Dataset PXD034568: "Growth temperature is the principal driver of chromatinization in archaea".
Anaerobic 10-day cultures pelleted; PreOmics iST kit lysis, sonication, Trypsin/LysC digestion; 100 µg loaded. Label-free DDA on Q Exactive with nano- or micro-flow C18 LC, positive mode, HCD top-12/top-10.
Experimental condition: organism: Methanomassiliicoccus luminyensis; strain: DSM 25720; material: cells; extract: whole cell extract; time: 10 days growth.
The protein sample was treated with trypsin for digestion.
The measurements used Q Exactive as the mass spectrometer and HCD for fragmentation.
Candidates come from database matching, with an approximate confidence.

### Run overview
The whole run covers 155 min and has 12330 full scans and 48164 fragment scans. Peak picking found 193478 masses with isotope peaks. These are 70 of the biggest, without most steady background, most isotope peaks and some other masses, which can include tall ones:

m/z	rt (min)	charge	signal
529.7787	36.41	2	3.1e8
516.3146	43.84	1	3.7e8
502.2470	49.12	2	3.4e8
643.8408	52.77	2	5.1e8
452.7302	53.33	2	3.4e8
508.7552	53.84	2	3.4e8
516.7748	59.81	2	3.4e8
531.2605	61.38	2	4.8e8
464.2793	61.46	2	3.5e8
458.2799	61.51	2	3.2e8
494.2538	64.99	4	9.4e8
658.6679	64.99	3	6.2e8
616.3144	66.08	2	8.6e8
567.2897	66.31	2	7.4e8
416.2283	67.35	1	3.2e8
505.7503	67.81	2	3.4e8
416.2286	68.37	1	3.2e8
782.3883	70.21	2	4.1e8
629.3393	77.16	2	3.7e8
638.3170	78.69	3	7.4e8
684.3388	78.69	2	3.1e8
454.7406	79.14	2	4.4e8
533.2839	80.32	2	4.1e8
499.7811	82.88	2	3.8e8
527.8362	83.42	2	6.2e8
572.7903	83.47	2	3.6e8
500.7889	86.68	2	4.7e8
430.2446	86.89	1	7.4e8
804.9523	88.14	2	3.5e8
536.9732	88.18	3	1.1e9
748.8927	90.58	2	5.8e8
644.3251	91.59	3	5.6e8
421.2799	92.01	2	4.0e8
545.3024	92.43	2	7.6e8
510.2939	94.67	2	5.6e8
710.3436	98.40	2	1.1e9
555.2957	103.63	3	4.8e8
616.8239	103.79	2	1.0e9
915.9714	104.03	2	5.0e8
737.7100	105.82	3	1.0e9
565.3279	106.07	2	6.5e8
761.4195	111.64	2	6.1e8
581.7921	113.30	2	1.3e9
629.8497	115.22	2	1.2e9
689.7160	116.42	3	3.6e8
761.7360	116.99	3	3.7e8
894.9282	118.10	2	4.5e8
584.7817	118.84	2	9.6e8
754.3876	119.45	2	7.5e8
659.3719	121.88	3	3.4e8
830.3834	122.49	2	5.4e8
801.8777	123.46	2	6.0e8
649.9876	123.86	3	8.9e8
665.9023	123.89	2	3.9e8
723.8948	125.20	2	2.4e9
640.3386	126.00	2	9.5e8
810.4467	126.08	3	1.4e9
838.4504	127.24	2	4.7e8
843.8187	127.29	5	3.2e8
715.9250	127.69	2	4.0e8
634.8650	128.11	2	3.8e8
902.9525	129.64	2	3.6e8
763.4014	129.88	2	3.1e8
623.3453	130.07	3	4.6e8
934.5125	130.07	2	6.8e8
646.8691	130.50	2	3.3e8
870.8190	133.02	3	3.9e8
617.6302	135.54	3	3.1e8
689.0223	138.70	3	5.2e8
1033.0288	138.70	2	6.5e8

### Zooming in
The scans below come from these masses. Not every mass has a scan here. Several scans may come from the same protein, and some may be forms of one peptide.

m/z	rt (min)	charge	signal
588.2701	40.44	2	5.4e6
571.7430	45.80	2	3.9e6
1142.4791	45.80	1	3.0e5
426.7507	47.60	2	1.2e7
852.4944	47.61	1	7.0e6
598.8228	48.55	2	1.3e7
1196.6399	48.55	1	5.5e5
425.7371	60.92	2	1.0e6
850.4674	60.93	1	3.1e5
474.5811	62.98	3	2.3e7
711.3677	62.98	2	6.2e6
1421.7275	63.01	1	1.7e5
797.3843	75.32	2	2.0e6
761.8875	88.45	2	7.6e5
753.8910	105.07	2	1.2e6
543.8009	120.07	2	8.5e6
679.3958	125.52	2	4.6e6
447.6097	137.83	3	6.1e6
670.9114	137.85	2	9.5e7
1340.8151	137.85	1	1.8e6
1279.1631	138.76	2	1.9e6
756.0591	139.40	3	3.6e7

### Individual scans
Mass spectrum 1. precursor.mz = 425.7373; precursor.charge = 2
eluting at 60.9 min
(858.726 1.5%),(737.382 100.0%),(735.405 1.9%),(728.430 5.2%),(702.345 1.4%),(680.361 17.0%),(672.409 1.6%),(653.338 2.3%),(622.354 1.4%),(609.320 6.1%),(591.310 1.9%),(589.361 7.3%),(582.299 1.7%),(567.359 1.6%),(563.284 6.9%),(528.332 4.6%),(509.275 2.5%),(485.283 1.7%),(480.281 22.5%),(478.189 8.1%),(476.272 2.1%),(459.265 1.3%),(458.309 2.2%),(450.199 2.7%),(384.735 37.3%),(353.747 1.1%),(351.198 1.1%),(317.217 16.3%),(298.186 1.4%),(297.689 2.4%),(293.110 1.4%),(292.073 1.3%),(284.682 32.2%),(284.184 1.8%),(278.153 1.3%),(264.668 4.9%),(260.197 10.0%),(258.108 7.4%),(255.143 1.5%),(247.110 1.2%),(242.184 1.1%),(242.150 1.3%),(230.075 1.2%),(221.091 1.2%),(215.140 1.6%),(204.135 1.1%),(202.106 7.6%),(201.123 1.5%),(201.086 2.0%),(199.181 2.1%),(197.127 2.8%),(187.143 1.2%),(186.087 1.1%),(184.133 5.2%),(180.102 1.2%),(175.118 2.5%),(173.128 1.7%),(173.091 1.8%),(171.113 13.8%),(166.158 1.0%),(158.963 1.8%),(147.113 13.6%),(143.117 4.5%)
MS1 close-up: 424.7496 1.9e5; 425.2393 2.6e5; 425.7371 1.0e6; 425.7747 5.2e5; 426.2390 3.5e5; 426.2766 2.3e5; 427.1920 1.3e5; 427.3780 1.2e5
Match: IGAEYGLK (99%)
Marked peaks:
147.113 y1
260.197 y2
317.217 y3
480.281 y4
609.320 y5
680.361 y6
737.382 y7
171.113 b2
242.150 b3
242.184 y2-18
591.310 y5-18
143.117 a2
173.091 int(AE-28)
201.086 int(AE)
221.091 int(YG)
258.108 int(GAE)
293.110 int(EY)

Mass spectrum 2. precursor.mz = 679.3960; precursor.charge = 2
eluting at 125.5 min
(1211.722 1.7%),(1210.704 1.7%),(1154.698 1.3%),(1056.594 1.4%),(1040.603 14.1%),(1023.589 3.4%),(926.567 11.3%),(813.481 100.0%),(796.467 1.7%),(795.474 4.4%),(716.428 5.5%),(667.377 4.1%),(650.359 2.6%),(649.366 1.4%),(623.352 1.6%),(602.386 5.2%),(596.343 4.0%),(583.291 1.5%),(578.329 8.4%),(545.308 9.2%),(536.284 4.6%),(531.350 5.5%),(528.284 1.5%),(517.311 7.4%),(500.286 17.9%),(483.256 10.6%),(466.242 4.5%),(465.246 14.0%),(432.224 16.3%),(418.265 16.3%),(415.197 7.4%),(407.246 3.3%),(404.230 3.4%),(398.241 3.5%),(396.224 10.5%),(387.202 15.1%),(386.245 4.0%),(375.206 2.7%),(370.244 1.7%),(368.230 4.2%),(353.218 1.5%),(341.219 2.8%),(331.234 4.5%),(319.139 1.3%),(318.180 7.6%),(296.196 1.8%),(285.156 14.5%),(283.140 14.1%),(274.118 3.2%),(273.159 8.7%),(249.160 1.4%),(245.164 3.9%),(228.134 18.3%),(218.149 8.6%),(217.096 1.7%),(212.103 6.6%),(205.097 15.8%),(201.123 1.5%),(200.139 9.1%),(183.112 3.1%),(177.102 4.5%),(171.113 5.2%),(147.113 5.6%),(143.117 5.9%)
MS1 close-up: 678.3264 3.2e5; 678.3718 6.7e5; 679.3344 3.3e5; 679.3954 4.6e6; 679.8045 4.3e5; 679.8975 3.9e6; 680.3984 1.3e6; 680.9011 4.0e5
Match: FGLNLPNALSIAK (99%)
Marked peaks:
147.113 y1
218.149 y2
331.234 y3
418.265 y4
531.350 y5
602.386 y6
716.428 y7
813.481 y8
407.246 y8^2
926.567 y9
1040.603 y10
1210.704 y12
205.097 b2
318.180 b3
432.224 b4
545.308 b5
200.139 y2-18
201.123 y2-17
795.474 y8-18
398.241 y8-18^2
1023.589 y10-17
415.197 b4-17
528.284 b5-17
177.102 a2
404.230 a4
517.311 a5
143.117 int(GL-28)
171.113 int(GL)
212.103 int(PN)
228.134 int(LN)
283.140 int(PNA)
285.156 int(GLN)
341.219 int(LNL)
396.224 int(LPNA)
483.256 int(PNALS)
596.343 int(PNALSI)

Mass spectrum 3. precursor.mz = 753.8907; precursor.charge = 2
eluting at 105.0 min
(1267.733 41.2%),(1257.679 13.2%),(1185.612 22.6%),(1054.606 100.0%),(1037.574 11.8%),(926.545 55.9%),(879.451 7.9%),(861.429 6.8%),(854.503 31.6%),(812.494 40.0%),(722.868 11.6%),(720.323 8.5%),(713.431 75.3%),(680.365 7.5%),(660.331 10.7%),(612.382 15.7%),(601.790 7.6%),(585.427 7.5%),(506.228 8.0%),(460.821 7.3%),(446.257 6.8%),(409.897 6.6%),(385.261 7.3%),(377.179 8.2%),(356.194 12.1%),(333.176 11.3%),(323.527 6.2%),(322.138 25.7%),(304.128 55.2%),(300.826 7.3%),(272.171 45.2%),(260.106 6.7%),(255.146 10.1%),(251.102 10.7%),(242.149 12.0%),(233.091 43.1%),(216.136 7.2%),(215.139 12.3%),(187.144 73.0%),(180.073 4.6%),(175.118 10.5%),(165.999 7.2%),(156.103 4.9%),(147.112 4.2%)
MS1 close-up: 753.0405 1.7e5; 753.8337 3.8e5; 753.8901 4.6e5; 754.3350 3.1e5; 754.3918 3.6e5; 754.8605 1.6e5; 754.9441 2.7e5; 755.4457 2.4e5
Match: YSAMQNVTINLPR (99%)
Marked peaks:
175.118 y1
272.171 y2
385.261 y3
612.382 y5
713.431 y6
812.494 y7
926.545 y8
1054.606 y9
251.102 b2
322.138 b3
255.146 y2-17
1037.574 y9-17
233.091 b2-18
304.128 b3-18
187.144 int(TI-28)
215.139 int(TI)
260.106 int(MQ)

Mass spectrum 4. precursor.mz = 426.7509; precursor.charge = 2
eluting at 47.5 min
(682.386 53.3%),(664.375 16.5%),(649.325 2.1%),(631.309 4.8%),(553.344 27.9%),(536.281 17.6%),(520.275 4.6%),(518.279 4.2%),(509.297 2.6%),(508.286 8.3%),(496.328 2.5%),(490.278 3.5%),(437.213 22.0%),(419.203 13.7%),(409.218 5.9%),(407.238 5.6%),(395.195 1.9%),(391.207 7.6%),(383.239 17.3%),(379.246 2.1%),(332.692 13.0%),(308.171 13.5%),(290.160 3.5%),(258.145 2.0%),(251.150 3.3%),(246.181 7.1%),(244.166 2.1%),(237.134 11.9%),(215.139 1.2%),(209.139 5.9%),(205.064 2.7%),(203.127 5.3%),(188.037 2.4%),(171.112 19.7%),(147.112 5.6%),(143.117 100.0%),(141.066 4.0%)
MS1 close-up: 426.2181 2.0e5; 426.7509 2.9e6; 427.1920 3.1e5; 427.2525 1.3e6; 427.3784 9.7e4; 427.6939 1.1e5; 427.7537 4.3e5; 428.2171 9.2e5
Match: GIEGIHVK (99%)
Marked peaks:
147.112 y1
246.181 y2
383.239 y3
496.328 y4
553.344 y5
682.386 y6
171.112 b2
664.375 y6-18
332.692 y6-18^2
143.117 a2
209.139 int(HV-28)
237.134 int(HV)
251.150 int(IH)
308.171 int(GIH)
407.238 int(GIHV)
437.213 int(EGIH)

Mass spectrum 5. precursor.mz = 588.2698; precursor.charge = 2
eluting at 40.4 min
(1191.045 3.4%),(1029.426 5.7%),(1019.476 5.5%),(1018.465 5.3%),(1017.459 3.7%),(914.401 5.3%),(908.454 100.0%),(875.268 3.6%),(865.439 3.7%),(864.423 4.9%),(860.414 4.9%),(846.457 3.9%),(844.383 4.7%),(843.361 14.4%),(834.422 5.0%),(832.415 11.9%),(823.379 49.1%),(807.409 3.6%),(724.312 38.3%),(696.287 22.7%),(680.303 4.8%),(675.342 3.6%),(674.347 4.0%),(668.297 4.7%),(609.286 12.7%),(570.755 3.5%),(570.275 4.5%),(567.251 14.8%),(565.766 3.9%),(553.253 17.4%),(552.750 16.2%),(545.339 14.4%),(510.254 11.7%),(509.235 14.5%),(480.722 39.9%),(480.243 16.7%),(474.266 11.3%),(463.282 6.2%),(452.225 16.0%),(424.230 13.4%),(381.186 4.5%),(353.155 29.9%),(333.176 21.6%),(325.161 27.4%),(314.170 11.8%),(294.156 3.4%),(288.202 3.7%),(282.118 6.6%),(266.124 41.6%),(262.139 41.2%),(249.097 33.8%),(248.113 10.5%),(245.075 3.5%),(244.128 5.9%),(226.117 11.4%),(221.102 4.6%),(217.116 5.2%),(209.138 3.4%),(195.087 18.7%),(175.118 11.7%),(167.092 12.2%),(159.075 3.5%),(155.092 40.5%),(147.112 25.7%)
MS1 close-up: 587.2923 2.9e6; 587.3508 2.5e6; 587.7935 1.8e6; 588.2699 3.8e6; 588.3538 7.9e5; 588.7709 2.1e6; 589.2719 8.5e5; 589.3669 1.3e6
Match: ASGHVDEFADK (99%)
Marked peaks:
147.112 y1
262.139 y2
333.176 y3
480.243 y4
609.286 y5
724.312 y6
823.379 y7
480.722 y8^2
1017.459 y9
509.235 y9^2
552.750 y10^2
159.075 b2
353.155 b4
452.225 b5
567.251 b6
696.287 b7
843.361 b8
914.401 b9
1029.426 b10
244.128 y2-18
325.161 a4
424.230 a5
668.297 a7
167.092 int(GH-28)
195.087 int(GH)
245.075 int(DE)
282.118 int(SGH)
294.156 int(GHV)
381.186 int(SGHV)
553.253 y10^2 M+1

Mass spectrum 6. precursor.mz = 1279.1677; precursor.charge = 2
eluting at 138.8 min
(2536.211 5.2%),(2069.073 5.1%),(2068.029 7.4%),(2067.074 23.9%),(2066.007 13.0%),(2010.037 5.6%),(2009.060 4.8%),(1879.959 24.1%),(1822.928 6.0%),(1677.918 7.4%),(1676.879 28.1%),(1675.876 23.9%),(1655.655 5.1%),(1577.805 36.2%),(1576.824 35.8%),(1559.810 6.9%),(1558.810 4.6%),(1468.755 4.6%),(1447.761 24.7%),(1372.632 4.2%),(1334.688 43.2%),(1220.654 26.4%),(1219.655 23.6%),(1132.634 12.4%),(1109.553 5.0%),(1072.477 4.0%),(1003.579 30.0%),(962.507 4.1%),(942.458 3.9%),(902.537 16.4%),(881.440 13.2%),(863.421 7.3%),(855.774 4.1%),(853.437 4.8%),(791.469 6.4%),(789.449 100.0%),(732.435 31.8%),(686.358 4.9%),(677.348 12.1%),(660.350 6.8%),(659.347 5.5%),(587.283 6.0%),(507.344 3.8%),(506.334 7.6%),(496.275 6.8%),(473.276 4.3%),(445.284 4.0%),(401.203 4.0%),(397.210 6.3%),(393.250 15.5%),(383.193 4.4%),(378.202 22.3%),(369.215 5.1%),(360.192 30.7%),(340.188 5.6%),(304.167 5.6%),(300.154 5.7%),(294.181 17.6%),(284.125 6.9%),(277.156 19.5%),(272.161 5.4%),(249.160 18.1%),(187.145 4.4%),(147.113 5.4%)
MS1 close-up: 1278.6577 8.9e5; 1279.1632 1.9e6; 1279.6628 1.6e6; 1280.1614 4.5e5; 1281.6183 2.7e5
Match: LYTLGEGFIEIDSETVGPEIVFK as its M+1 isotope (99%)
Marked peaks:
147.113 y1
294.181 y2
393.250 y3
506.334 y4
732.435 y6
789.449 y7
1675.876 y15
1879.959 y17
277.156 b2
378.202 b3
677.348 b6
881.440 b8
360.192 b3-18
473.276 b4-18
659.347 b6-18
863.421 b8-18
249.160 a2
272.161 int(TLG)
284.125 int(GPE)
300.154 int(LGE)
340.188 int(PEI)
383.193 int(VGPE)
397.210 int(GPEI)
401.203 int(TLGE)
660.350 b6-18 M+1
1676.879 y15 M+1

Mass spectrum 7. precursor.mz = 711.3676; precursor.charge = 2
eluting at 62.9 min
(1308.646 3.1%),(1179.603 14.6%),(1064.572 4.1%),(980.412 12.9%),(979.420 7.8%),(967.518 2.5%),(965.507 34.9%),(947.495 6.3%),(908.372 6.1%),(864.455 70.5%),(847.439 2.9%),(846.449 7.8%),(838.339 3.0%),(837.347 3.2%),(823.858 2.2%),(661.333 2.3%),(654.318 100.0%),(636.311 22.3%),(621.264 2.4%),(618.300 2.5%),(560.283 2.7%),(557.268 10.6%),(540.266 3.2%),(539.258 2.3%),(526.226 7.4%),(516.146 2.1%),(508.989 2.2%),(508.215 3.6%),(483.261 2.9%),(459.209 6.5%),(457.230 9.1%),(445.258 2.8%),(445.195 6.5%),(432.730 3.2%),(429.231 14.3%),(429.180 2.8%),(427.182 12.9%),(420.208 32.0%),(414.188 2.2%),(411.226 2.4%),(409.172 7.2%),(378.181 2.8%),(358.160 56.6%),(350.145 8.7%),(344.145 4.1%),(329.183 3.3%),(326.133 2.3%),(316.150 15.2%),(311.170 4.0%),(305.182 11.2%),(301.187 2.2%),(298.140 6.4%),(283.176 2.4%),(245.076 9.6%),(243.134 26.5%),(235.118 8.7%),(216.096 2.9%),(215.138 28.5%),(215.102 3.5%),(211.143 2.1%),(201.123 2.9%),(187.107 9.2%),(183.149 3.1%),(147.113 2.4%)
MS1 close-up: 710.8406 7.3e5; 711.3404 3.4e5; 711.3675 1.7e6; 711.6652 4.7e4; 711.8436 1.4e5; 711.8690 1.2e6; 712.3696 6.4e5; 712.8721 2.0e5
Match: IEDVTPIPHDGTK (99%)
Marked peaks:
147.113 y1
305.182 y3
420.208 y4
557.268 y5
654.318 y6
864.455 y8
432.730 y8^2
965.507 y9
483.261 y9^2
1064.572 y10
1179.603 y11
1308.646 y12
243.134 b2
358.160 b3
457.230 b4
539.258 y5-18
636.311 y6-18
846.449 y8-18
947.495 y9-18
540.266 b5-18
215.138 a2
183.149 int(PI-28)
187.107 int(DV-28)
201.123 int(VT)
211.143 int(PI)
215.102 int(DV)
235.118 int(PH)
245.076 int(ED)
298.140 int(DVT-18)
316.150 int(DVT)
326.133 int(EDV-18)
344.145 int(EDV)
350.145 int(PHD)
445.195 int(EDVT)
445.258 int(PIPH)
508.215 int(PHDGT)
560.283 int(PIPHD)

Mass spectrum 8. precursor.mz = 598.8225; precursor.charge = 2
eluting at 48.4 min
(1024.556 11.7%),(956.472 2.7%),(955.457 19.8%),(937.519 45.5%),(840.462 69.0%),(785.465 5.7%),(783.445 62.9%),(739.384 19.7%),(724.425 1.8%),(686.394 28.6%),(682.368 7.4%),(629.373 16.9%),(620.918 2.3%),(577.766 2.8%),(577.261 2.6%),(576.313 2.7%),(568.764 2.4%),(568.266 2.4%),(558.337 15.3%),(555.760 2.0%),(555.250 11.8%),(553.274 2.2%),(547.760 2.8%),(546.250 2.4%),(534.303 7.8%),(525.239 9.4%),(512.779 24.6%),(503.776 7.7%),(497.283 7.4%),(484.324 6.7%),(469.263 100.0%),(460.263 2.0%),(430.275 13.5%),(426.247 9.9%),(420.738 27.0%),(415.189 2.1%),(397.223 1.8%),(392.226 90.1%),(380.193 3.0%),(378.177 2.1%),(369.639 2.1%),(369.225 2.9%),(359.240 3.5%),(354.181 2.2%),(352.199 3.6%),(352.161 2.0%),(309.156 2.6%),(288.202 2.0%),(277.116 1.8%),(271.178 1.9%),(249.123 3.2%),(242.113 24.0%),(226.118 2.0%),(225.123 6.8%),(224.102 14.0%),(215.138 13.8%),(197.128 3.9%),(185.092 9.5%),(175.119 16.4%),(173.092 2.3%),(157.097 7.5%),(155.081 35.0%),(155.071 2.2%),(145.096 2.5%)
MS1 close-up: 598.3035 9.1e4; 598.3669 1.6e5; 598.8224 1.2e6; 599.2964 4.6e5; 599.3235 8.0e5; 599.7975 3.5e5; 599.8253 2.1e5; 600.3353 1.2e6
Match: ATSPGPGAQAAIR (99%)
Marked peaks:
175.119 y1
288.202 y2
359.240 y3
430.275 y4
558.337 y5
629.373 y6
686.394 y7
783.445 y8
392.226 y8^2
840.462 y9
420.738 y9^2
937.519 y10
469.263 y10^2
1024.556 y11
512.779 y11^2
173.092 b2
568.266 b7
271.178 y2-17
503.776 y11-18^2
155.081 b2-18
242.113 b3-18
145.096 a2
157.097 int(SP-28)
185.092 int(SP)
226.118 int(PGA)
309.156 int(PGPG)
380.193 int(PGPGA)

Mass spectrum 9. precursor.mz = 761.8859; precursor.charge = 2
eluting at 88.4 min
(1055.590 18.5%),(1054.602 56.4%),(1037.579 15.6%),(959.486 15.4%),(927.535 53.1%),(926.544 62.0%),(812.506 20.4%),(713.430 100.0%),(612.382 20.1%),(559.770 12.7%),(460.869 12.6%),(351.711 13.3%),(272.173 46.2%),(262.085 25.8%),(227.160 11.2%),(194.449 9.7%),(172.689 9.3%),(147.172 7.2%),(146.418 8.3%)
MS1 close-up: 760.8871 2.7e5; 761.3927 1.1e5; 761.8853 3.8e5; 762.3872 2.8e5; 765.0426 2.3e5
Relative to scan 3, this peptide measures about 15.99 Da heavier. Shared peaks include scan 3's y2, y5, y6, y7, y8 and y9.
Match: YSAM[Oxidation]QNVTINLPR (95%)
Marked peaks:
272.173 y2
612.382 y5
713.430 y6
812.506 y7
926.544 y8
1054.602 y9
1037.579 y9-17

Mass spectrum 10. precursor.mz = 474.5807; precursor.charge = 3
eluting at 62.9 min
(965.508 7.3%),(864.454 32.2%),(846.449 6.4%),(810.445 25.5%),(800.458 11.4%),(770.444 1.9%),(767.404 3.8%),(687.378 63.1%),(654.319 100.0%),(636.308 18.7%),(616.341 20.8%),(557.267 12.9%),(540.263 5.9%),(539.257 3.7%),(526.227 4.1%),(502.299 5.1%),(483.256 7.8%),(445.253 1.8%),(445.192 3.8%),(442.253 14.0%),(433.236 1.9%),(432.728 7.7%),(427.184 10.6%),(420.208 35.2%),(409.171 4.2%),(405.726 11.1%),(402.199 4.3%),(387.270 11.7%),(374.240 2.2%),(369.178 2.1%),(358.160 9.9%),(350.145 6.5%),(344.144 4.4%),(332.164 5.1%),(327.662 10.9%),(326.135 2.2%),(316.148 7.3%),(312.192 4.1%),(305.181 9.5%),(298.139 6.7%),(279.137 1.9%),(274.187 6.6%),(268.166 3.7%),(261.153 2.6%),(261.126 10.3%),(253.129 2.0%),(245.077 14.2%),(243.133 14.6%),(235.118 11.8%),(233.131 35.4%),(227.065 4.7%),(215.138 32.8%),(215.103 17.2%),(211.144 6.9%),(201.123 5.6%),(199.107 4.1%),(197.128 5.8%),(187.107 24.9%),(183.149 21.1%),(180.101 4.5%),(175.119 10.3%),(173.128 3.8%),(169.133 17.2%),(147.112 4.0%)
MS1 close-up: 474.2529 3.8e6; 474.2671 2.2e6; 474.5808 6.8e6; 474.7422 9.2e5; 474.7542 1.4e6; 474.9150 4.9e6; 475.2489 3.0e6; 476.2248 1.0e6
The same neutral mass as scan 7, in a different charge state and at about the same time. Recurring here: scan 7's y3, y4, y5, y6, y8, y8^2, y9 and y9^2.
Match: IEDVTPIPHDGTK (99%)
Marked peaks:
147.112 y1
305.181 y3
420.208 y4
557.267 y5
279.137 y5^2
654.319 y6
327.662 y6^2
767.404 y7
864.454 y8
432.728 y8^2
965.508 y9
483.256 y9^2
243.133 b2
358.160 b3
402.199 y4-18
539.257 y5-18
636.308 y6-18
846.449 y8-18
540.263 b5-18
215.138 a2
173.128 int(VT-28)
183.149 int(PI-28)
187.107 int(DV-28)
199.107 int(TP)
201.123 int(VT)
211.144 int(PI)
215.103 int(DV)
227.065 int(ED-18)
235.118 int(PH)
245.077 int(ED)
298.139 int(DVT-18)
312.192 int(TPI)
316.148 int(DVT)
326.135 int(EDV-18)
344.144 int(EDV)
350.145 int(PHD)
445.192 int(EDVT)
445.253 int(PIPH)

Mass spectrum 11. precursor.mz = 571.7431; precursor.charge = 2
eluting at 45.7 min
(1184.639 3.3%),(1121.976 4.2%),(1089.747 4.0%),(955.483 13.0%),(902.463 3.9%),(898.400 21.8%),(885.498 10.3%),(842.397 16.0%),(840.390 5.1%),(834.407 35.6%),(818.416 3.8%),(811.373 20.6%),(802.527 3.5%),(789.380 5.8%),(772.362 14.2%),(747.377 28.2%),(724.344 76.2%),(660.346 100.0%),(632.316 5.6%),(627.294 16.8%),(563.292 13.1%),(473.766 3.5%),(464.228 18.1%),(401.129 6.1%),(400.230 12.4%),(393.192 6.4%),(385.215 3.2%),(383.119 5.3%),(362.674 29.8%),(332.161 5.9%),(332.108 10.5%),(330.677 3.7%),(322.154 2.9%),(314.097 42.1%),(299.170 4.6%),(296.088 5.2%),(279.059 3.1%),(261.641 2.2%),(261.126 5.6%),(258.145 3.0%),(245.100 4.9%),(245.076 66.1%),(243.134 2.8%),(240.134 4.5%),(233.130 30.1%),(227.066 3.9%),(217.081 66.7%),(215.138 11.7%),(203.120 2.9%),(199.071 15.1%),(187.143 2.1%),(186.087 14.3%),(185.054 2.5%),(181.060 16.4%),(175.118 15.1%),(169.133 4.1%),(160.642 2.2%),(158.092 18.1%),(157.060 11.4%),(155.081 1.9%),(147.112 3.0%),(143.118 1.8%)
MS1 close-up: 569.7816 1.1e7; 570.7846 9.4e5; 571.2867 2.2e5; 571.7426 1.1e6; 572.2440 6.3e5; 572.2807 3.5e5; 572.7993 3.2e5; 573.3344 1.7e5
Match: DESSPYAAM[Oxidation]R (99%)
Marked peaks:
175.118 y1
322.154 y2
393.192 y3
464.228 y4
627.294 y5
724.344 y6
362.674 y6^2
811.373 y7
898.400 y8
245.076 b2
332.108 b3
158.092 y1-17
400.230 y4-64
563.292 y5-64
660.346 y6-64
330.677 y6-64^2
747.377 y7-64
834.407 y8-64
227.066 b2-18
314.097 b3-18
401.129 b4-18
217.081 a2
332.161 int(PYA)

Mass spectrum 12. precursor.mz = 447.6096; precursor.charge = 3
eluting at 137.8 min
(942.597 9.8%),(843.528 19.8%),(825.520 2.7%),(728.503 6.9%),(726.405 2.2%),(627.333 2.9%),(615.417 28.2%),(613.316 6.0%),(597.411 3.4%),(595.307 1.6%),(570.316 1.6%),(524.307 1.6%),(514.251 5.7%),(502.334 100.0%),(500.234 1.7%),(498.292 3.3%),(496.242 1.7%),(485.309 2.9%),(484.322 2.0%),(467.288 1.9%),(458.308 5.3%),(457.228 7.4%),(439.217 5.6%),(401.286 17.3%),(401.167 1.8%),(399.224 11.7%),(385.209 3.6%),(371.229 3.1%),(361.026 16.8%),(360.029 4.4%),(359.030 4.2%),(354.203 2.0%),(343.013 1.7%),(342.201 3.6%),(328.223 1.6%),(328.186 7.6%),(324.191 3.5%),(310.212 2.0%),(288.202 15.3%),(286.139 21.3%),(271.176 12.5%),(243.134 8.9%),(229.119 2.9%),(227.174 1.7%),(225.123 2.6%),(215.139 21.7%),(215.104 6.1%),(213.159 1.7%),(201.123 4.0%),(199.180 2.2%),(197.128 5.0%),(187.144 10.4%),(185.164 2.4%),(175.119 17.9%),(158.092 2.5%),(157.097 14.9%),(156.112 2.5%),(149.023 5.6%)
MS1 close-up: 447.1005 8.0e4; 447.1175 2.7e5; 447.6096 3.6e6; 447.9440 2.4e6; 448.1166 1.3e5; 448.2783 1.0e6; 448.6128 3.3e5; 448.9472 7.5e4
Match: GVEIVDIITLLR (99%)
Marked peaks:
175.119 y1
288.202 y2
401.286 y3
502.334 y4
615.417 y5
728.503 y6
843.528 y7
942.597 y8
157.097 b2
286.139 b3
399.224 b4
498.292 b5
613.316 b6
726.405 b7
158.092 y1-17
271.176 y2-17
484.322 y4-18
485.309 y4-17
597.411 y5-18
825.520 y7-18
595.307 b6-18
371.229 a4
185.164 int(IV-28)
187.144 int(IT-28)
197.128 int(IT-18)
199.180 int(II-28)
201.123 int(VE-28)
213.159 int(IV)
215.104 int(VD)
215.139 int(IT)
225.123 int(EI-18)
227.174 int(II)
229.119 int(VE)
243.134 int(EI)
310.212 int(IIT-18)
324.191 int(VEI-18)
328.186 int(IVD)
328.223 int(IIT)
342.201 int(VEI)
457.228 int(EIVD)

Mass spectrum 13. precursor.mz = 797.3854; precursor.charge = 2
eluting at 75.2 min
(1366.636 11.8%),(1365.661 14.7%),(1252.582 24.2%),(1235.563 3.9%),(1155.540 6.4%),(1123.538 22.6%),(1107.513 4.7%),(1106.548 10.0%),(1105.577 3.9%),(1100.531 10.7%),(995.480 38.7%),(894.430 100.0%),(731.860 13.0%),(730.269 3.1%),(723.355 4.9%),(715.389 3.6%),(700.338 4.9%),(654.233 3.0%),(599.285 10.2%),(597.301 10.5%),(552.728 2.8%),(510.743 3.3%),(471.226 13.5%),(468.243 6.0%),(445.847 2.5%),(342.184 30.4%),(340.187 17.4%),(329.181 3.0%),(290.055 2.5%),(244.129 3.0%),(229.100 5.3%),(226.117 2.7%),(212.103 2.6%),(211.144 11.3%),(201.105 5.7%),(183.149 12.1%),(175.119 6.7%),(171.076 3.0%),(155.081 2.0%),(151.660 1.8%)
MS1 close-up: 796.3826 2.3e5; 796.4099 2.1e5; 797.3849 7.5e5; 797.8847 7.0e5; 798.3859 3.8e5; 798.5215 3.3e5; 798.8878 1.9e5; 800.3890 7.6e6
Match: MPLEQTPAESTAYR (99%)
Marked peaks:
175.119 y1
597.301 y5
894.430 y8
995.480 y9
1123.538 y10
1252.582 y11
1365.661 y12
731.860 y13^2
229.100 b2
342.184 b3
471.226 b4
599.285 b5
700.338 b6
723.355 y13-17^2
201.105 a2
183.149 int(PL-28)
211.144 int(PL)
340.187 int(PLE)
468.243 int(PLEQ)

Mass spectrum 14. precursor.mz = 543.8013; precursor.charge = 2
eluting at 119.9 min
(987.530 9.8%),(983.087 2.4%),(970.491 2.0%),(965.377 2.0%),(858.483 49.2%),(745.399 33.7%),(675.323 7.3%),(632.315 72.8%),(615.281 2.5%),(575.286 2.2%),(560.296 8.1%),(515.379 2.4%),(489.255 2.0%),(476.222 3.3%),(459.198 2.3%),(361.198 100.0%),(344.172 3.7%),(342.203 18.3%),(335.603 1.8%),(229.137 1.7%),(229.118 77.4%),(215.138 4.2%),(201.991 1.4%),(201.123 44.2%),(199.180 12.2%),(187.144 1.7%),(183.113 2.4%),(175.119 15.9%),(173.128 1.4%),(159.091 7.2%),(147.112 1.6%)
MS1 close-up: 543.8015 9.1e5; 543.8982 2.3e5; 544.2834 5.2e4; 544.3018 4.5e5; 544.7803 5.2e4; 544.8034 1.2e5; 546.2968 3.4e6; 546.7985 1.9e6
Match: VELIGVDWR (99%)
Marked peaks:
175.119 y1
361.198 y2
476.222 y3
632.315 y5
745.399 y6
858.483 y7
987.530 y8
229.118 b2
342.203 b3
344.172 y2-17
459.198 y3-17
970.491 y8-17
201.123 a2
159.091 immonium W

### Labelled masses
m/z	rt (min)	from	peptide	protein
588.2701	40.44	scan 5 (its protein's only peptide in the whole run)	ASGHVDEFADK	glycine--tRNA ligase (R9T9Q6) (rests on one peptide)
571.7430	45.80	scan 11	DESSPYAAM[Oxidation]R	rps11p
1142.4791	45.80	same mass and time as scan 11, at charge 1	DESSPYAAM[Oxidation]R	rps11p
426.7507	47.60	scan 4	GIEGIHVK	rps11p
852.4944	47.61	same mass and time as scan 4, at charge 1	GIEGIHVK	rps11p
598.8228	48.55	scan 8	ATSPGPGAQAAIR	rps11p
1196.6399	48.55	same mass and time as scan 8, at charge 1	ATSPGPGAQAAIR	rps11p
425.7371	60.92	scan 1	IGAEYGLK	Ribonucleoside-triphosphate reductase class III catalytic subunit (R9T6P6)
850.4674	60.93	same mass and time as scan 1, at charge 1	IGAEYGLK	Ribonucleoside-triphosphate reductase class III catalytic subunit (R9T6P6)
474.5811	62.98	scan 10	IEDVTPIPHDGTK	rps11p
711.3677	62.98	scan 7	IEDVTPIPHDGTK	rps11p
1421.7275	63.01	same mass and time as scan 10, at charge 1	IEDVTPIPHDGTK	rps11p
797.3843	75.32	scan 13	MPLEQTPAESTAYR	Ribonucleoside-triphosphate reductase class III catalytic subunit (R9T6P6)
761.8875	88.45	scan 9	YSAM[Oxidation]QNVTINLPR	Ribonucleoside-triphosphate reductase class III catalytic subunit (R9T6P6)
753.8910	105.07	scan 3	YSAMQNVTINLPR	Ribonucleoside-triphosphate reductase class III catalytic subunit (R9T6P6)
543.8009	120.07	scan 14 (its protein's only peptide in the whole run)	VELIGVDWR	5-formaminoimidazole-4-carboxamide-1-(Beta)-D-ribofuranosyl 5'-monophosphate synthetase-like protein (R9T5A2) (rests on one peptide)
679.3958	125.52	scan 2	FGLNLPNALSIAK	Ribonucleoside-triphosphate reductase class III catalytic subunit (R9T6P6)
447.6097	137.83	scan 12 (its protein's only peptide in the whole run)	GVEIVDIITLLR	Heterodisulfide reductase subunit C (R9T5C2) (rests on one peptide)
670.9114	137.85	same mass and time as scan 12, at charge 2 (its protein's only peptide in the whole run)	GVEIVDIITLLR	Heterodisulfide reductase subunit C (R9T5C2) (rests on one peptide)
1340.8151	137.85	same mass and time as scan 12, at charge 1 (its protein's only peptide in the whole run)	GVEIVDIITLLR	Heterodisulfide reductase subunit C (R9T5C2) (rests on one peptide)
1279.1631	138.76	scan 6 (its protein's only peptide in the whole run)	LYTLGEGFIEIDSETVGPEIVFK as its M+1 isotope	glycine--tRNA ligase (R9T9Q6) (rests on one peptide)
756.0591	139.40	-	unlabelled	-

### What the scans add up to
- Scans 1, 2, 3, 9 and 13: 4 peptides of Ribonucleoside-triphosphate reductase class III catalytic subunit (MMINT_09050, R9T6P6, Methanomassiliicoccus intestinalis). These scans cover residues 184-196, 400-412 and 521-542 of its 698 residues.
- Scans 4, 7, 8, 10 and 11: 4 peptides of Small ribosomal subunit protein uS11 (rps11p, R9T6A1, Methanomassiliicoccus intestinalis). These scans cover residues 43-52, 65-72, 81-93 and 105-117 of its 127 residues.
- Scans 5 and 6: 2 peptides of glycine--tRNA ligase (MMINT_10460, R9T9Q6, Methanomassiliicoccus intestinalis). These scans cover residues 50-83 of its 569 residues.